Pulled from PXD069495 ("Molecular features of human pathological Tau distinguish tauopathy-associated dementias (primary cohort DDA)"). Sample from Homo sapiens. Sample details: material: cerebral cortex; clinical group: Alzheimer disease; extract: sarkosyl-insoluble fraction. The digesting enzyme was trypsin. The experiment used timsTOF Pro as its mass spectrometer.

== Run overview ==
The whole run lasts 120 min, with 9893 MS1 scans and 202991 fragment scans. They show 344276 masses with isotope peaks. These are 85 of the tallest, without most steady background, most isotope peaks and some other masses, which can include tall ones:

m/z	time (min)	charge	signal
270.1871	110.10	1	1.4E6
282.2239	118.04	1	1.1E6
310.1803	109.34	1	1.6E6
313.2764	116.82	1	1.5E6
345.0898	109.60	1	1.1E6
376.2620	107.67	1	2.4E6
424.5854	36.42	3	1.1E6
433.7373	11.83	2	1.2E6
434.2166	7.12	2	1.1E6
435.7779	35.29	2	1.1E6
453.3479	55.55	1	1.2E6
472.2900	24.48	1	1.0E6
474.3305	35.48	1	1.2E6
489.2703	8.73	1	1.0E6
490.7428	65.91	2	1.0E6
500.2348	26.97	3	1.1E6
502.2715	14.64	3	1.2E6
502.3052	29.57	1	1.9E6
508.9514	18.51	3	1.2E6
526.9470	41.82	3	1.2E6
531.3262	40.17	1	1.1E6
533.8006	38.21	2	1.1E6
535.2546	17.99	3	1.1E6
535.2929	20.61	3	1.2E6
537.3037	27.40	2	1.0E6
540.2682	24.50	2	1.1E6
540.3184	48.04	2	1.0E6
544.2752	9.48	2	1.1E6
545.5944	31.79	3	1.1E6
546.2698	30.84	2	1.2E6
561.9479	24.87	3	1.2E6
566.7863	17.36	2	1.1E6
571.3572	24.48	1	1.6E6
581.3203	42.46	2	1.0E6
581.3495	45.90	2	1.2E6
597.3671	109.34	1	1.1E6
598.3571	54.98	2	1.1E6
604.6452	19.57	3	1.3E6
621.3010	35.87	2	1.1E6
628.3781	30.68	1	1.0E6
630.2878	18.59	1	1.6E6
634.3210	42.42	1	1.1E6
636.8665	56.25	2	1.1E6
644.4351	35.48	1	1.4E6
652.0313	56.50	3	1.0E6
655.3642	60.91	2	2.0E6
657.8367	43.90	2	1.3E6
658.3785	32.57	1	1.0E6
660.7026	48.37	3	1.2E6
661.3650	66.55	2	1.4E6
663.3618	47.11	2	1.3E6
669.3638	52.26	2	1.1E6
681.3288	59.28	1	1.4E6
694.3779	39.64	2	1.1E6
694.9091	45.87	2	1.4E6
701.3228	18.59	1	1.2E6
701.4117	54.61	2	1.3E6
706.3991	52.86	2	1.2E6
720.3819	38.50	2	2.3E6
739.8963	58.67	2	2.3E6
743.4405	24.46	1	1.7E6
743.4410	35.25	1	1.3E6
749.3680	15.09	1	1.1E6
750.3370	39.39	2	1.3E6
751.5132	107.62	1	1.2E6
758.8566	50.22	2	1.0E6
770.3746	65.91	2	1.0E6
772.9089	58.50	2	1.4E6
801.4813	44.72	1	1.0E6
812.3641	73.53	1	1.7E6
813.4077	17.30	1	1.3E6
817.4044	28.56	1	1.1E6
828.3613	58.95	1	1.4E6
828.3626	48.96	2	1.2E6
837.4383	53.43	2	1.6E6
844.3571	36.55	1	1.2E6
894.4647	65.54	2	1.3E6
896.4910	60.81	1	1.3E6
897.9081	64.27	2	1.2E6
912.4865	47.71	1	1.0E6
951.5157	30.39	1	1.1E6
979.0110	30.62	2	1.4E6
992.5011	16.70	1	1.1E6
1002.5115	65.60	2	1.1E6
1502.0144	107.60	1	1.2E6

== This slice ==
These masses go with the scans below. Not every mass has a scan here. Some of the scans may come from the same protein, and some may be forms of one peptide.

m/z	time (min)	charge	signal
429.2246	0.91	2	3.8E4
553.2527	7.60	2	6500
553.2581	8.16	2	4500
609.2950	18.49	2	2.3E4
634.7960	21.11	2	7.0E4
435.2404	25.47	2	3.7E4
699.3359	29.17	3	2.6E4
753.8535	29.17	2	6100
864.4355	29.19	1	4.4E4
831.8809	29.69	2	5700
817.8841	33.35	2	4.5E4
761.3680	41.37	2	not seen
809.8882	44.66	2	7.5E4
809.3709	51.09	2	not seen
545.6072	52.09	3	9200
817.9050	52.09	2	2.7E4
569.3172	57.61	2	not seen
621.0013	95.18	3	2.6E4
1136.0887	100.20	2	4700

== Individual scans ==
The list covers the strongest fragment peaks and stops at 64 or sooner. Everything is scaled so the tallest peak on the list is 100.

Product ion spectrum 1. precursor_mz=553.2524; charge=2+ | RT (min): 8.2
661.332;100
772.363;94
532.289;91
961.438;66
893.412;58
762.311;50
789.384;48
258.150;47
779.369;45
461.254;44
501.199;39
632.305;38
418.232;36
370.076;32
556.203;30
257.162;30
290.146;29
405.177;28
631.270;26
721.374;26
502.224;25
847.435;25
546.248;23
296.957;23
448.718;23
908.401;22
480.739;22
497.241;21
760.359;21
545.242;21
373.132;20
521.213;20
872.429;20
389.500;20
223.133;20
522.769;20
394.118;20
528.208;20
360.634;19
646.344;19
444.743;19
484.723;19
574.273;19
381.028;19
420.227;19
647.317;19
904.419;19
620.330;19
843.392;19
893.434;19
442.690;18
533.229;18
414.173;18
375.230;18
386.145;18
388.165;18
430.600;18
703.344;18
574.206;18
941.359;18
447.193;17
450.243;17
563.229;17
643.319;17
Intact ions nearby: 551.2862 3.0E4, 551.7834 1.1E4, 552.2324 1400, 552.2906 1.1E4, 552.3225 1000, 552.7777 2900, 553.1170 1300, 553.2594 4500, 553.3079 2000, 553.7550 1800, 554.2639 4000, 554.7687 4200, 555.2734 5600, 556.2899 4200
Peptide candidates:
1. GSGDQEAWQK (prob. 99%)
Protein: Cytosol aminopeptidase (LAP3, P28838)
Assignments:
661.332  y5
772.363  y6-NH3
532.289  y4
961.438  y8
789.384  y6
461.254  y3
556.203  b6-H2O
257.162  y2-H2O
904.419  y7
574.206  b6
643.319  y5-H2O

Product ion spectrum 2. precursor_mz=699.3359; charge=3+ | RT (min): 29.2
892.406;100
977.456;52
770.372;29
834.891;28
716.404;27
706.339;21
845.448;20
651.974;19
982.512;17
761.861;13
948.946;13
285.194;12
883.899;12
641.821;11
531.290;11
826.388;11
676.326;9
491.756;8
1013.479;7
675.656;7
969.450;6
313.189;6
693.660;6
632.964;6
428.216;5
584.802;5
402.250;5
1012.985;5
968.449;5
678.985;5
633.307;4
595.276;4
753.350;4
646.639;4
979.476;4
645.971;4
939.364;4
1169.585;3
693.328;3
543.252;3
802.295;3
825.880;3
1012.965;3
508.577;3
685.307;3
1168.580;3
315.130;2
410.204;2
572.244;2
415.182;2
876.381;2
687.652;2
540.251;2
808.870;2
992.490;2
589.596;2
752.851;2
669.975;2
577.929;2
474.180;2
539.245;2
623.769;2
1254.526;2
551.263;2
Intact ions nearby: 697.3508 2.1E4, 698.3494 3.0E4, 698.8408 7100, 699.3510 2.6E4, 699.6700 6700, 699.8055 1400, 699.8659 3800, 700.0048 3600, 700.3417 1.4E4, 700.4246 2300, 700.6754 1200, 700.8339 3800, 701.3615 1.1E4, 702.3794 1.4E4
Peptide candidates:
1. AAGIDEQENWHEGKENIR (prob. 99%)
Protein: Cytosol aminopeptidase (LAP3, P28838)
Assignments:
892.406  y14²⁺
977.456  y16²⁺
770.372  y12²⁺
834.891  y13²⁺
716.404  y6
706.339  y11²⁺
845.448  y7
651.974  y16³⁺
982.512  y8
761.861  y12-NH3²⁺
948.946  y15²⁺
285.194  a4
883.899  y14-NH3²⁺
641.821  y10²⁺
531.290  y4
826.388  y13-NH3²⁺
491.756  y8²⁺
675.656  y17³⁺
313.189  b4
693.660  p-NH3³⁺
632.964  y15³⁺
428.216  b5
584.802  y9²⁺
402.250  y3
968.449  y16-H2O²⁺
633.307  y10-NH3²⁺
1169.585  y9 isotope
693.328  p-H2O³⁺
825.880  y13-H2O²⁺
1012.965  y17²⁺
685.307  b7
1168.580  y9
410.204  b5-H2O
415.182  int GIDE
539.245  b6-H2O

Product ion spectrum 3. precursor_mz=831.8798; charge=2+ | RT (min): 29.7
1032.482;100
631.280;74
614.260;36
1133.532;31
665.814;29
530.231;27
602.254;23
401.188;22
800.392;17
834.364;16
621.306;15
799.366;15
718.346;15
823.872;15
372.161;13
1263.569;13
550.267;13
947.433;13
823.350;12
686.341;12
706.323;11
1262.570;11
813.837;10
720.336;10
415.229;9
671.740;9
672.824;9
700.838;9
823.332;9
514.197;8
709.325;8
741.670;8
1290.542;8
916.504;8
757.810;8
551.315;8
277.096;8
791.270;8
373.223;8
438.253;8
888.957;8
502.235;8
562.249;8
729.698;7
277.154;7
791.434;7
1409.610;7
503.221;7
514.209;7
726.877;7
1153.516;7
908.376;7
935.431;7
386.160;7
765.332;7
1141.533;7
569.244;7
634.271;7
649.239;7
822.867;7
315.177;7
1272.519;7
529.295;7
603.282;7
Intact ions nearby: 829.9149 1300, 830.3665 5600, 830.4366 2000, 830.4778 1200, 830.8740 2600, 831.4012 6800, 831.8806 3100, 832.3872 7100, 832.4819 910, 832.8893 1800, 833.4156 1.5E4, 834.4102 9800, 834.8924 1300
Peptide candidates:
1. [Formyl]-QLMETPANEM[Oxidation]TPTR (prob. 90%)
Protein: Cytosol aminopeptidase (LAP3, P28838)
Assignments:
1032.482  y9
631.280  b5
1133.532  y10
530.231  b4
401.188  b3
800.392  y7-CH4SO
621.306  y5
799.366  b7
1263.569  y11 isotope
1262.570  y11
1290.542  b11
373.223  y3
502.235  a4
935.431  y8
1272.519  b11-H2O
603.282  a5

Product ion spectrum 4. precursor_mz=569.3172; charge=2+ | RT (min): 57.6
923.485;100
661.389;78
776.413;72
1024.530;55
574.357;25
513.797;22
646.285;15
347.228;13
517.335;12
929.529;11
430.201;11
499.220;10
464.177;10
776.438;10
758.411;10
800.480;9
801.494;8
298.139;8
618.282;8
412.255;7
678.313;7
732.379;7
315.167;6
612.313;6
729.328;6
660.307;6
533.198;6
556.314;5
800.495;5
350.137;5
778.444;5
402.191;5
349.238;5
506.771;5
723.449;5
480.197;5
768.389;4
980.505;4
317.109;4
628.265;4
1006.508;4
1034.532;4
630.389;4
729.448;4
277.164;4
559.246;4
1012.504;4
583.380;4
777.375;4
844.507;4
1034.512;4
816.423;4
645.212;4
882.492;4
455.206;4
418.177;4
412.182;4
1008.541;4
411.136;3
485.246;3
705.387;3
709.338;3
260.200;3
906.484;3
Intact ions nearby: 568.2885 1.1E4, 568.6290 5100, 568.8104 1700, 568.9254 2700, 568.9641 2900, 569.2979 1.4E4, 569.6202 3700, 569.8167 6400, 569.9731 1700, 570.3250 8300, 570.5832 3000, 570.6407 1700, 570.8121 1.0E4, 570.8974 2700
Peptide candidates:
1. ITFDSGGISIK (prob. 99%)
Protein: Cytosol aminopeptidase (LAP3, P28838)
Assignments:
923.485  y9
661.389  y7
776.413  y8
1024.530  y10
574.357  y6
347.228  y3
517.335  y5
758.411  y8-H2O
678.313  b7
315.167  int SGGI
660.307  b7-H2O
350.137  int FDS
317.109  int DSGG
1006.508  y10-H2O
260.200  y2

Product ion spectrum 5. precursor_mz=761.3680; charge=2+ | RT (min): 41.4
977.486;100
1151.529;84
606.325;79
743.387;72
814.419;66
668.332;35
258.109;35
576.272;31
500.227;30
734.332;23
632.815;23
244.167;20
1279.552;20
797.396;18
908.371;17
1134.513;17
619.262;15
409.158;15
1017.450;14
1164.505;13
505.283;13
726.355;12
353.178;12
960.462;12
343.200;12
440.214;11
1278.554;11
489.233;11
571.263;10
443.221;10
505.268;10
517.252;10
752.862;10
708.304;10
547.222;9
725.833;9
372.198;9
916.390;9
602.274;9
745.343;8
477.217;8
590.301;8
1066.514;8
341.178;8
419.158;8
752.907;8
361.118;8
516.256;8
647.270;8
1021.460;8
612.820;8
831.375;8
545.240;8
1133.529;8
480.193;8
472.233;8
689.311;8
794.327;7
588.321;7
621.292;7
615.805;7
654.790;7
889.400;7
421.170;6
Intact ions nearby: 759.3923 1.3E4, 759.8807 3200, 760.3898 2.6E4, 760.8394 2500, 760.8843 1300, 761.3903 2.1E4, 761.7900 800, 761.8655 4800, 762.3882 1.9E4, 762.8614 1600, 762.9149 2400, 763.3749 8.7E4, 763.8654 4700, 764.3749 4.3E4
Peptide candidates:
1. ADALC[Propionamide]YAHTFNPK (prob. 99%)
Protein: Cytosol aminopeptidase (LAP3, P28838)
Assignments:
977.486  y8
1151.529  y9
606.325  y5
743.387  y6
814.419  y7
668.332  y11²⁺
258.109  b3
576.272  y9²⁺
500.227  b9-H2O²⁺
632.815  y10²⁺
244.167  y2
797.396  y7-NH3
1134.513  y9-NH3
409.158  int C[Propionamide]YA
1017.450  b9
1164.505  b10
505.283  y4
726.355  y6-NH3
353.178  b4-H2O
960.462  y8-NH3
1278.554  b11
752.862  p-NH3²⁺
708.304  b6
725.833  y12²⁺
372.198  y6²⁺
916.390  b8
341.178  y3-NH3
545.240  b5
1133.529  y9-H2O
588.321  y5-H2O

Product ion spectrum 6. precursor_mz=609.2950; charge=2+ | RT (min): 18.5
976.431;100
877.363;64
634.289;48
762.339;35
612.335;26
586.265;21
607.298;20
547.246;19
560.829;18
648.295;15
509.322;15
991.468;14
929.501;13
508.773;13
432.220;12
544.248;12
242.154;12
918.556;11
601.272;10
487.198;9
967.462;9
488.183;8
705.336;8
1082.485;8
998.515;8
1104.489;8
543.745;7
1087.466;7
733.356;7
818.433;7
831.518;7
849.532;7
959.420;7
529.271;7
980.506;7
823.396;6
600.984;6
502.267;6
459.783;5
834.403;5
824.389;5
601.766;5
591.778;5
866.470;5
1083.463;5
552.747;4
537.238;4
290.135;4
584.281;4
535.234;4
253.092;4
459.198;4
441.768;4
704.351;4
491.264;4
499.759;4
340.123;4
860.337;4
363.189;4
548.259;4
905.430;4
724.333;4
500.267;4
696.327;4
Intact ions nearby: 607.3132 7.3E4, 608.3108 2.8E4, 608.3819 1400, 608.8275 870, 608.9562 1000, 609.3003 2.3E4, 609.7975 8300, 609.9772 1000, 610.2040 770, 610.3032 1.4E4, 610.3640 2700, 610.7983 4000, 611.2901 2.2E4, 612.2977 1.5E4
Peptide candidates:
1. IQVDNTDAEGR (prob. 99%)
Protein: Cytosol aminopeptidase (LAP3, P28838)
Assignments:
976.431  y9
877.363  y8
762.339  y7
547.246  y5
648.295  y6
432.220  y4
1104.489  y10
543.745  y10-H2O²⁺
1087.466  y10-NH3
552.747  y10²⁺
860.337  y8-NH3

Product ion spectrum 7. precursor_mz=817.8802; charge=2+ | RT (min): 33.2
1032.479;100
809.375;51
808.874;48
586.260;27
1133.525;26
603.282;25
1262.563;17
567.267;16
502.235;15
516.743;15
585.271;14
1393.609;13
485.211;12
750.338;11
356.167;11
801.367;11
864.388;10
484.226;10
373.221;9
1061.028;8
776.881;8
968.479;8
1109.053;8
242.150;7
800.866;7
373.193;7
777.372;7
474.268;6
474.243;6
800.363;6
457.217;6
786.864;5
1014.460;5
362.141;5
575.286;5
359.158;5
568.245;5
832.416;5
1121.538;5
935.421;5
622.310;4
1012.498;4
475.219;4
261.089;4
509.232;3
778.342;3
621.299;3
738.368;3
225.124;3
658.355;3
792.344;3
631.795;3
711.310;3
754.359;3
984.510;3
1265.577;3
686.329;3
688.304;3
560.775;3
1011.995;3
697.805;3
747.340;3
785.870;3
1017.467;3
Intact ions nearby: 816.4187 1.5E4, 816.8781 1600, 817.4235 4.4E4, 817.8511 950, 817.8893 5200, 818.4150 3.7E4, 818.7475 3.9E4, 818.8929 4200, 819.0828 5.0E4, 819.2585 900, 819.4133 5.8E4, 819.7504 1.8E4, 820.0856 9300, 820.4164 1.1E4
Relative to scan 3, the neutral mass is about 28.00 Da lighter. Recurring here: that scan's y3, y5, y8, y9 and y10. Shifted by that mass: that scan's b3 to 373.193, b4 to 502.235, b5 to 603.282.
Peptide candidates:
1. QLMETPANEM[Oxidation]TPTR (prob. 99%)
Protein: Cytosol aminopeptidase (LAP3, P28838)
Assignments:
1032.479  y9
809.375  p-NH3²⁺
808.874  p-H2O²⁺
586.260  b5-NH3
1133.525  y10
603.282  b5
567.267  y10²⁺
502.235  b4
516.743  y9²⁺
585.271  b5-H2O
1393.609  y12
485.211  b4-NH3
750.338  y6
356.167  b3-NH3
864.388  y7
484.226  b4-H2O
373.221  y3
968.479  y9-CH4SO
242.150  b2
373.193  b3
474.268  y4
1014.460  b9
362.141  int MET
575.286  a5
935.421  y8
475.219  int LMET
261.089  int ME
621.299  y5
225.124  b2-NH3
631.795  y11²⁺
688.304  y12-H2O²⁺

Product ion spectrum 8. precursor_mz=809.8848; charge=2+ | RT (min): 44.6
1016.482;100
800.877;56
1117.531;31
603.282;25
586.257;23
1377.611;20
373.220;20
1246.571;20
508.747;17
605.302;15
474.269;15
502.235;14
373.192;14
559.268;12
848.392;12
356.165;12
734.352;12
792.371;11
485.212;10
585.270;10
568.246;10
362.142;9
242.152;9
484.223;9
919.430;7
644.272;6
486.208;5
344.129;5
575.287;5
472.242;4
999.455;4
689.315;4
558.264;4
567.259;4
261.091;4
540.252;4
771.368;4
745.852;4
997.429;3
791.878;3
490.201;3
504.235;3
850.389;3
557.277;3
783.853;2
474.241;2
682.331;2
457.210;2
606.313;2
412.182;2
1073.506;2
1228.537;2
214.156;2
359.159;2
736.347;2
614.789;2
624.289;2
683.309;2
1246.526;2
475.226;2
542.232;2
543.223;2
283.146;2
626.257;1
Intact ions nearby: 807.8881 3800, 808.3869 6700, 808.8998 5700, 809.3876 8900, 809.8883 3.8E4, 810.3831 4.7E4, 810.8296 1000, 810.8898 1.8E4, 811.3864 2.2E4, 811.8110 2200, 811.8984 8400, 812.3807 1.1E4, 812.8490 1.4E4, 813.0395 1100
Against scan 7, this peptide measures about 15.99 Da lighter. The peaks in common include scan 7's b2, b3, b4, b5, y3 and y4. Shifted by that mass: scan 7's y5 to 605.302, y6 to 734.352, y7 to 848.392, y8 to 919.430, y9 to 1016.482.
Peptide candidates:
1. QLMETPANEMTPTR (prob. 99%)
Protein: Cytosol aminopeptidase (LAP3, P28838)
Assignments:
1016.482  y9
800.877  p-H2O²⁺
1117.531  y10
603.282  b5
586.257  b5-NH3
1377.611  y12
373.220  y3
1246.571  y11
508.747  y9²⁺
605.302  y5
474.269  y4
502.235  b4
373.192  b3
559.268  y10²⁺
848.392  y7
356.165  b3-NH3
734.352  y6
485.212  b4-NH3
585.270  b5-H2O
242.152  b2
484.223  b4-H2O
919.430  y8
644.272  int PANEMT
575.287  a5
999.455  y9-NH3
689.315  y12²⁺
261.091  int ME
771.368  b7
745.852  y13²⁺
997.429  b9-NH3
474.241  a4
682.331  b6-H2O
412.182  int PANE
1228.537  b11-H2O
214.156  a2
614.789  y11-H2O²⁺
683.309  b6-NH3
1246.526  b11
543.223  int PANEM

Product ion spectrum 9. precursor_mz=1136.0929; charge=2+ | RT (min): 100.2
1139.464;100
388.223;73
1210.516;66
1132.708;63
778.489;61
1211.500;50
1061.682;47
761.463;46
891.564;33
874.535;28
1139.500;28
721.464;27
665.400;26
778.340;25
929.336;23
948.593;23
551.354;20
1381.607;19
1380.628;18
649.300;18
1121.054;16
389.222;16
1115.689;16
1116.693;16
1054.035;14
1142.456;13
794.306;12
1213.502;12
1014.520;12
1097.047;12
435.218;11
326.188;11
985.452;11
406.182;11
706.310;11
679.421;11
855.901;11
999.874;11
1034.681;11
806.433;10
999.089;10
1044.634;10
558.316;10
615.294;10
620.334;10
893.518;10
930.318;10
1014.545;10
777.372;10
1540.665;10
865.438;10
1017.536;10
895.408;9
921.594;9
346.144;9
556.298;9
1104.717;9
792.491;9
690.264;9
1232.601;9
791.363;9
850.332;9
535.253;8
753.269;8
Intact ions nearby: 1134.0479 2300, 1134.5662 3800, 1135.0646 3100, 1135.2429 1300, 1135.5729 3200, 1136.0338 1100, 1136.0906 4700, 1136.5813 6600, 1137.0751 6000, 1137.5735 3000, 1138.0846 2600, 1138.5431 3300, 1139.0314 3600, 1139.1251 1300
Peptide candidates:
1. LNLPINIIGLAPLC[Trioxidation]ENM[Oxidation]PSGK (prob. 90%)
Protein: Cytosol aminopeptidase (LAP3, P28838)
Assignments:
1139.464  y10
388.223  y4
1210.516  y11
1132.708  b11
778.489  b7
1061.682  b10
761.463  b7-NH3
891.564  b8
874.535  b8-NH3
665.400  b6
778.340  y7
929.336  y8
948.593  b9
551.354  b5
1380.628  y13
649.300  y6
1115.689  b11-NH3
1116.693  b11-NH3 isotope
1044.634  b10-NH3
1104.717  a11
535.253  y5

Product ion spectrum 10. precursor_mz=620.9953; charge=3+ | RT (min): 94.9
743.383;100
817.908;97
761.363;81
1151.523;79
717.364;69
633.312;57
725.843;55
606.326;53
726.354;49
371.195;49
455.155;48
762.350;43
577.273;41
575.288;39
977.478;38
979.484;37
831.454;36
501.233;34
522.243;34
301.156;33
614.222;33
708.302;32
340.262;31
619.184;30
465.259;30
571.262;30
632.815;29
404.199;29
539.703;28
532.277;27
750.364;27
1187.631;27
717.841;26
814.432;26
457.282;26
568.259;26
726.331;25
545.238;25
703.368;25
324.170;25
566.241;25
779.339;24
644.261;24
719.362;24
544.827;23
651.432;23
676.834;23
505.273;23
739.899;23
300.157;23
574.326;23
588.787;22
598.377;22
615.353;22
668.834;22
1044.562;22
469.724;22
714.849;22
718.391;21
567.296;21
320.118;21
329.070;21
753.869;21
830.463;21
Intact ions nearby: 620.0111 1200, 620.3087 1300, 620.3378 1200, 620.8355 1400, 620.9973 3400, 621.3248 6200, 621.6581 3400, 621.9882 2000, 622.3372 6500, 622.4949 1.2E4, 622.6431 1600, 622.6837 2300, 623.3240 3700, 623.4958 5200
Relative to scan 5, the neutral mass is about 339.24 Da heavier. Shared peaks include scan 5's y4, y5, y6, y7, y8, y9, y10²⁺ and y12²⁺.
Peptide candidates:
1. LILADALC[Propionamide]YAHTFNPK (prob. 99%)
Protein: Cytosol aminopeptidase (LAP3, P28838)
Assignments:
743.383  y6
817.908  y14²⁺
761.363  y13²⁺
1151.523  y9
725.843  y12²⁺
606.326  y5
726.354  y6-NH3
371.195  int LADA
977.478  y8
522.243  int ALC[Propionamide]Y
340.262  b3
632.815  y10²⁺
814.432  y7
505.273  y4
300.157  int LAD

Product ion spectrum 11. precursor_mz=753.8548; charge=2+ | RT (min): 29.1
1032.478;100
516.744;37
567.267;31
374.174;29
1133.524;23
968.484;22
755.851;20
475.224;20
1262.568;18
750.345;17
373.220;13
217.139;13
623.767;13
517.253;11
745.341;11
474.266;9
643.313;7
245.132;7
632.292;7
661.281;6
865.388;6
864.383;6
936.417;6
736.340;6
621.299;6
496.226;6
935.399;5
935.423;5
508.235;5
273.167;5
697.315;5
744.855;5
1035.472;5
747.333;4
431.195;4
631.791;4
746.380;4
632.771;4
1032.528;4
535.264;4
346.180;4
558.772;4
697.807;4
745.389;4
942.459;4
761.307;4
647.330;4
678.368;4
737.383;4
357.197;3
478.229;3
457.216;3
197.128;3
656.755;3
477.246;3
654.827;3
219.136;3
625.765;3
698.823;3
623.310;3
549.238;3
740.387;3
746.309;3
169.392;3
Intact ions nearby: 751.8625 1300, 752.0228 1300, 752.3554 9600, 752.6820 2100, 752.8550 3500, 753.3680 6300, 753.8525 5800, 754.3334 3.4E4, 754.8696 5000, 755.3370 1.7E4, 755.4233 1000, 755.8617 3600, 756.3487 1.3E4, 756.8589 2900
Relative to scan 7, the neutral mass is about 128.05 Da lighter. The peaks in common include scan 7's y6, y7, y8, y9, y9²⁺, y10, y10²⁺ and y11²⁺. Shifted by that mass: that scan's b4 to 374.174 (b3 here), b5 to 475.224 (b4 here).
Peptide candidates:
1. LMETPANEM[Oxidation]TPTR (prob. 99%)
Protein: Cytosol aminopeptidase (LAP3, P28838)
Assignments:
1032.478  y9
516.744  y9²⁺
567.267  y10²⁺
374.174  b3
1133.524  y10
968.484  y9-CH4SO
475.224  b4
1262.568  y11
750.345  y6
373.220  y3
217.139  a2
745.341  p-NH3²⁺
474.266  y4
643.313  b6
245.132  b2
865.388  y7 isotope
864.383  y7
621.299  y5
935.423  y8
508.235  y9-NH3²⁺
697.315  y12²⁺
744.855  p-H2O²⁺
631.791  y11²⁺
535.264  y10-CH4SO²⁺
346.180  a3
457.216  b4-H2O

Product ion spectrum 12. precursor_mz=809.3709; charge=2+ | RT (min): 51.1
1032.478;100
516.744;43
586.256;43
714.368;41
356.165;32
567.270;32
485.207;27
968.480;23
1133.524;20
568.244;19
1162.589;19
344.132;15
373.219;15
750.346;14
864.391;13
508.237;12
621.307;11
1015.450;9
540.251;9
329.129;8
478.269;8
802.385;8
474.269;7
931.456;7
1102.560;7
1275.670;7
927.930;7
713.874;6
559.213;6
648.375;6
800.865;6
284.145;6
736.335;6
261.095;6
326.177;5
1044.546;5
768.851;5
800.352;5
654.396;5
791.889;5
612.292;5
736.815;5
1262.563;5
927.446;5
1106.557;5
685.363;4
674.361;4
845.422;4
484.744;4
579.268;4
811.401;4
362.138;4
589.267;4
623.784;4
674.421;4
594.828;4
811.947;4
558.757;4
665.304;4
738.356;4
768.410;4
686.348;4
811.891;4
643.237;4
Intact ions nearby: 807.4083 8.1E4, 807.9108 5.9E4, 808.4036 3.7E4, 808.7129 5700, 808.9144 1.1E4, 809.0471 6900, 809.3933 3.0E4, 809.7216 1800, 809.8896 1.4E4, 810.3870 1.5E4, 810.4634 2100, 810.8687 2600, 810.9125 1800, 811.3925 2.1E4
Compared with scan 7, the neutral mass is about 17.02 Da lighter. Shared peaks include that scan's y4, y5, y6, y7, y9, y9²⁺, y10 and y10²⁺. Shifted by that mass: scan 7's b3 to 356.165, b4 to 485.207, b5 to 586.256.
Peptide candidates:
1. [Gln->pyro-Glu]-QLMETPANEM[Oxidation]TPTR (prob. 99%)
Protein: Cytosol aminopeptidase (LAP3, P28838)
Assignments:
1032.478  y9
516.744  y9²⁺
586.256  b5
356.165  b3
567.270  y10²⁺
485.207  b4
968.480  y9-CH4SO
1133.524  y10
568.244  b5-H2O
344.132  int MET-H2O
373.219  y3
750.346  y6
864.391  y7
508.237  y9-NH3²⁺
621.307  y5
1015.450  y9-NH3
474.269  y4
800.865  p-NH3²⁺
736.335  b7-H2O
800.352  p-H2O²⁺
1262.563  y11
484.744  y9-CH4SO²⁺
362.138  int MET
558.757  y10-NH3²⁺
665.304  b6-H2O
686.348  y6-CH4SO

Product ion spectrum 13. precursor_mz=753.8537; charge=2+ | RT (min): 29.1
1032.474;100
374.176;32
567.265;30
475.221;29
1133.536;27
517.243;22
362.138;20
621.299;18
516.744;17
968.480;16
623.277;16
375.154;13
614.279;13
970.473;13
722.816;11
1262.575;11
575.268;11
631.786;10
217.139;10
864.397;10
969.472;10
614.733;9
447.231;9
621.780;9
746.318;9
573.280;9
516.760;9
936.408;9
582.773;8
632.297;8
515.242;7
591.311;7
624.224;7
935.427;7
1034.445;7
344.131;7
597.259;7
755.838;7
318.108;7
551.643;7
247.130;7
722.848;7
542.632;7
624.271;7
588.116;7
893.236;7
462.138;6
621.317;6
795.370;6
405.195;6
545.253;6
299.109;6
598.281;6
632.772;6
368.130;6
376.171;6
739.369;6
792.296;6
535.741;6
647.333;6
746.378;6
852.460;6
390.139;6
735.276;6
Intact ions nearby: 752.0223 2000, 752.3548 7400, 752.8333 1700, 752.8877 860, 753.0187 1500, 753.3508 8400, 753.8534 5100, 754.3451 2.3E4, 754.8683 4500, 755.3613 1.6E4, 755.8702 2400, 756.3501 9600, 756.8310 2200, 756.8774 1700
The same precursor as scan 11 and at about the same time. Recurring here: scan 11's y7, y8, y9, y9²⁺, y10, y10²⁺, y11 and y11²⁺.
Peptide candidates:
1. LMETPANEM[Oxidation]TPTR (prob. 80%)
2. LMETPANEMTP[Oxidation]TR (prob. 15%)
Too few site-determining ions to place the modification firmly.
Protein: Cytosol aminopeptidase (LAP3, P28838)
Assignments, assuming the first:
1032.474  y9
374.176  b3
567.265  y10²⁺
475.221  b4
1133.536  y10
362.138  int MET
621.299  y5
516.744  y9²⁺
968.480  y9-CH4SO
623.277  y11-NH3²⁺
1262.575  y11
631.786  y11²⁺
217.139  a2
864.397  y7
447.231  a4
935.427  y8
344.131  int MET-H2O

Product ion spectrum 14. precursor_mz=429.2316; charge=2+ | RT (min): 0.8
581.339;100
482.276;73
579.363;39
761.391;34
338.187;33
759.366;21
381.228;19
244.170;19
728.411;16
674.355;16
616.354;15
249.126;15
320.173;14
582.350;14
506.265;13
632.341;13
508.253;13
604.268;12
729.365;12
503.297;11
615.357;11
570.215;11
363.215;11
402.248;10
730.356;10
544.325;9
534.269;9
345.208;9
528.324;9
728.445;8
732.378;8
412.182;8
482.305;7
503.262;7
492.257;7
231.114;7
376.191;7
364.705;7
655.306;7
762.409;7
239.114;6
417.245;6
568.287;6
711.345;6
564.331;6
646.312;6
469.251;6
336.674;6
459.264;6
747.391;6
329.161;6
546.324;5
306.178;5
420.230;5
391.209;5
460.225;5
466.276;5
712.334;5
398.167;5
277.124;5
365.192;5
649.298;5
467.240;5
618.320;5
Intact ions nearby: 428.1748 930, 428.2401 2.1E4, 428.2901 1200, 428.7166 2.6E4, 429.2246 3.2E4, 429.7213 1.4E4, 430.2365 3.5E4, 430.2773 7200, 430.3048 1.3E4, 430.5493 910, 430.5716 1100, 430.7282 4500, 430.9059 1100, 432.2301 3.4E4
Peptide candidates:
1. EFVTHPK (prob. 98%)
Protein: Cytosol aminopeptidase (LAP3, P28838)
Assignments:
581.339  y5
482.276  y4
338.187  int VTH
381.228  y3
244.170  y2
728.411  y6
249.126  a2
320.173  int VTH-H2O
363.215  y3-H2O
376.191  b3
364.705  y6²⁺
711.345  b6
420.230  p-H2O²⁺
277.124  b2

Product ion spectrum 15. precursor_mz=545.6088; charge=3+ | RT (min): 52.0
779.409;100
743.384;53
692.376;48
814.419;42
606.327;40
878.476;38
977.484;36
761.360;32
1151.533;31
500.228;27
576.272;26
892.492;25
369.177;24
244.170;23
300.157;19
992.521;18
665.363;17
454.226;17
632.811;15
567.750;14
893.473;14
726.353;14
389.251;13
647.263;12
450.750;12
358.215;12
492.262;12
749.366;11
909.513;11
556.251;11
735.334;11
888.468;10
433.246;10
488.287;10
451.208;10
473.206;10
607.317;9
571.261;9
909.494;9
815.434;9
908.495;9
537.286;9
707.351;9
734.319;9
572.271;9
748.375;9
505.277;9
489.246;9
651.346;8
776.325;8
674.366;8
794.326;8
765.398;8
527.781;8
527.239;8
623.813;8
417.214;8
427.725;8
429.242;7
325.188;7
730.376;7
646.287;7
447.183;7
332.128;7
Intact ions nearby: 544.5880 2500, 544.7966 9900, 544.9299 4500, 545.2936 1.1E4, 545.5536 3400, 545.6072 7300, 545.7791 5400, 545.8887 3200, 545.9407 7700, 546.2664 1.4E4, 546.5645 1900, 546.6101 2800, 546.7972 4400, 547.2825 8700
Compared with scan 5, the neutral mass is about 113.08 Da heavier. Shared peaks include scan 5's y4, y5, y6, y7, y8, y9, y9²⁺ and y10²⁺.
Peptide candidates:
1. LADALC[Propionamide]YAHTFNPK (prob. 99%)
Protein: Cytosol aminopeptidase (LAP3, P28838)
Assignments:
743.384  y6
814.419  y7
606.327  y5
977.484  y8
761.360  y13²⁺
1151.533  y9
500.228  int HTFN
576.272  y9²⁺
244.170  y2
300.157  b3
632.811  y10²⁺
567.750  y9-NH3²⁺
726.353  y6-NH3
358.215  y3
505.277  y4
489.246  y8²⁺
623.813  y10-H2O²⁺

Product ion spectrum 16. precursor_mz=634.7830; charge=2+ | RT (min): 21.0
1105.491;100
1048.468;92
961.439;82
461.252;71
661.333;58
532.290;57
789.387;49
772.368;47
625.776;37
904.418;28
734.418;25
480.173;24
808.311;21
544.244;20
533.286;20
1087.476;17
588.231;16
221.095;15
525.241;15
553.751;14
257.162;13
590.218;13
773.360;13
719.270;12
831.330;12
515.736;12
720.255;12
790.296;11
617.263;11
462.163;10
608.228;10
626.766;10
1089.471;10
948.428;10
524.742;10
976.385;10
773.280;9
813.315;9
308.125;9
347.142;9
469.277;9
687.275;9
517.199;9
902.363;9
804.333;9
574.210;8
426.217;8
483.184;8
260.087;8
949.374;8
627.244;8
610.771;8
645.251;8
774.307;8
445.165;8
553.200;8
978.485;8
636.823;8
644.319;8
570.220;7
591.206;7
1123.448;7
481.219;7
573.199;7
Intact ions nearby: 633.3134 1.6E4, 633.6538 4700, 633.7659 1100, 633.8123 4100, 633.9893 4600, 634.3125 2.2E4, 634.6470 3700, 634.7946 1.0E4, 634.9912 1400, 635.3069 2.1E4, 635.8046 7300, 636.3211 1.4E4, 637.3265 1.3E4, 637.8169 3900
Compared with scan 1, this peptide measures about 163.06 Da heavier. Shared peaks include that scan's y3, y4, y5, y6, y7 and y8.
Peptide candidates:
1. YGSGDQEAWQK (prob. 99%)
Protein: Cytosol aminopeptidase (LAP3, P28838)
Assignments:
1105.491  y10
1048.468  y9
961.439  y8
461.252  y3
661.333  y5
532.290  y4
789.387  y6
772.368  y6-NH3
625.776  p-H2O²⁺
904.418  y7
480.173  b5
808.311  b8
544.244  y10-H2O²⁺
1087.476  y10-H2O
221.095  b2
257.162  y2-H2O
590.218  b6-H2O
719.270  b7-H2O
515.736  y9-H2O²⁺
720.255  b7-NH3
790.296  b8-H2O
462.163  b5-H2O
608.228  b6
524.742  y9²⁺
976.385  b9-H2O
308.125  b3
260.087  int SGD
591.206  b6-NH3
481.219  y8²⁺

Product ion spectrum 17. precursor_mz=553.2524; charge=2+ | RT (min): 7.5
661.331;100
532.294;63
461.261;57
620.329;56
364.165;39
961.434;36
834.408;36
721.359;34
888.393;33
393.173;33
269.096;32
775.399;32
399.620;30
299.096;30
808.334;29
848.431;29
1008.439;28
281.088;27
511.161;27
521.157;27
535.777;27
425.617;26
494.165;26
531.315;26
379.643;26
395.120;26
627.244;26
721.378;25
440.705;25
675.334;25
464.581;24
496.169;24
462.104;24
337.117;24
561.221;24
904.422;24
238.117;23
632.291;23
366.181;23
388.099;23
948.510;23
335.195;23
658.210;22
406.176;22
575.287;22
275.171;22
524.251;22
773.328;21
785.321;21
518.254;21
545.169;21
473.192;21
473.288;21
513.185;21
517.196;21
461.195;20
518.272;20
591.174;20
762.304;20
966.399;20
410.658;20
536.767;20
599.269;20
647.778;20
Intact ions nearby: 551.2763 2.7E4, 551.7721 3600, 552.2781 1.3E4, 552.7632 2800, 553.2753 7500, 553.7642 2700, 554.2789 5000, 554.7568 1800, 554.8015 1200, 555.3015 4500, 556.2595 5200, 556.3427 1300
The same precursor as scan 1. Shared peaks include scan 1's y4, y5, y7 and y8.
Peptide candidates:
1. GSGDQEAWQK (prob. 99%)
Protein: Cytosol aminopeptidase (LAP3, P28838)
Assignments:
661.331  y5
532.294  y4
961.434  y8
299.096  b4-H2O
627.244  b7-H2O
904.422  y7
275.171  y2

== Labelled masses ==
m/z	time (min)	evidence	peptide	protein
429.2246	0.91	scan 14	EFVTHPK	LAP3
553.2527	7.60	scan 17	GSGDQEAWQK	LAP3
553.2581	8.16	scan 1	GSGDQEAWQK	LAP3
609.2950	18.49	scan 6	IQVDNTDAEGR	LAP3
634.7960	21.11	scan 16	YGSGDQEAWQK	LAP3
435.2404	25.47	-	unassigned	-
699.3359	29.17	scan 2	AAGIDEQENWHEGKENIR	LAP3
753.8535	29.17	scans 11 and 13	LMETPANEM[Oxidation]TPTR	LAP3
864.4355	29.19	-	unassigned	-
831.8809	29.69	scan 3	[Formyl]-QLMETPANEM[Oxidation]TPTR	LAP3
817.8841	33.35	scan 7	QLMETPANEM[Oxidation]TPTR	LAP3
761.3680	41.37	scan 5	ADALC[Propionamide]YAHTFNPK	LAP3
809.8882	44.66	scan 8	QLMETPANEMTPTR	LAP3
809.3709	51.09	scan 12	[Gln->pyro-Glu]-QLMETPANEM[Oxidation]TPTR	LAP3
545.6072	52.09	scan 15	LADALC[Propionamide]YAHTFNPK	LAP3
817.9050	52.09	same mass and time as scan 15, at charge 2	LADALC[Propionamide]YAHTFNPK	LAP3
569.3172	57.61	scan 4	ITFDSGGISIK	LAP3
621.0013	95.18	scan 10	LILADALC[Propionamide]YAHTFNPK	LAP3
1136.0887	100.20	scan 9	LNLPINIIGLAPLC[Trioxidation]ENM[Oxidation]PSGK	LAP3

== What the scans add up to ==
- Scans 1, 2, 3, 4, 5, 6, 7, 8, 9, 10, 11, 12, 13, 14, 15, 16 and 17: 12 peptides of Cytosol aminopeptidase (LAP3, P28838). These scans cover residues 105-122, 178-188, 201-214, 284-294, 322-342, 358-384 and 470-476 of its 519 residues.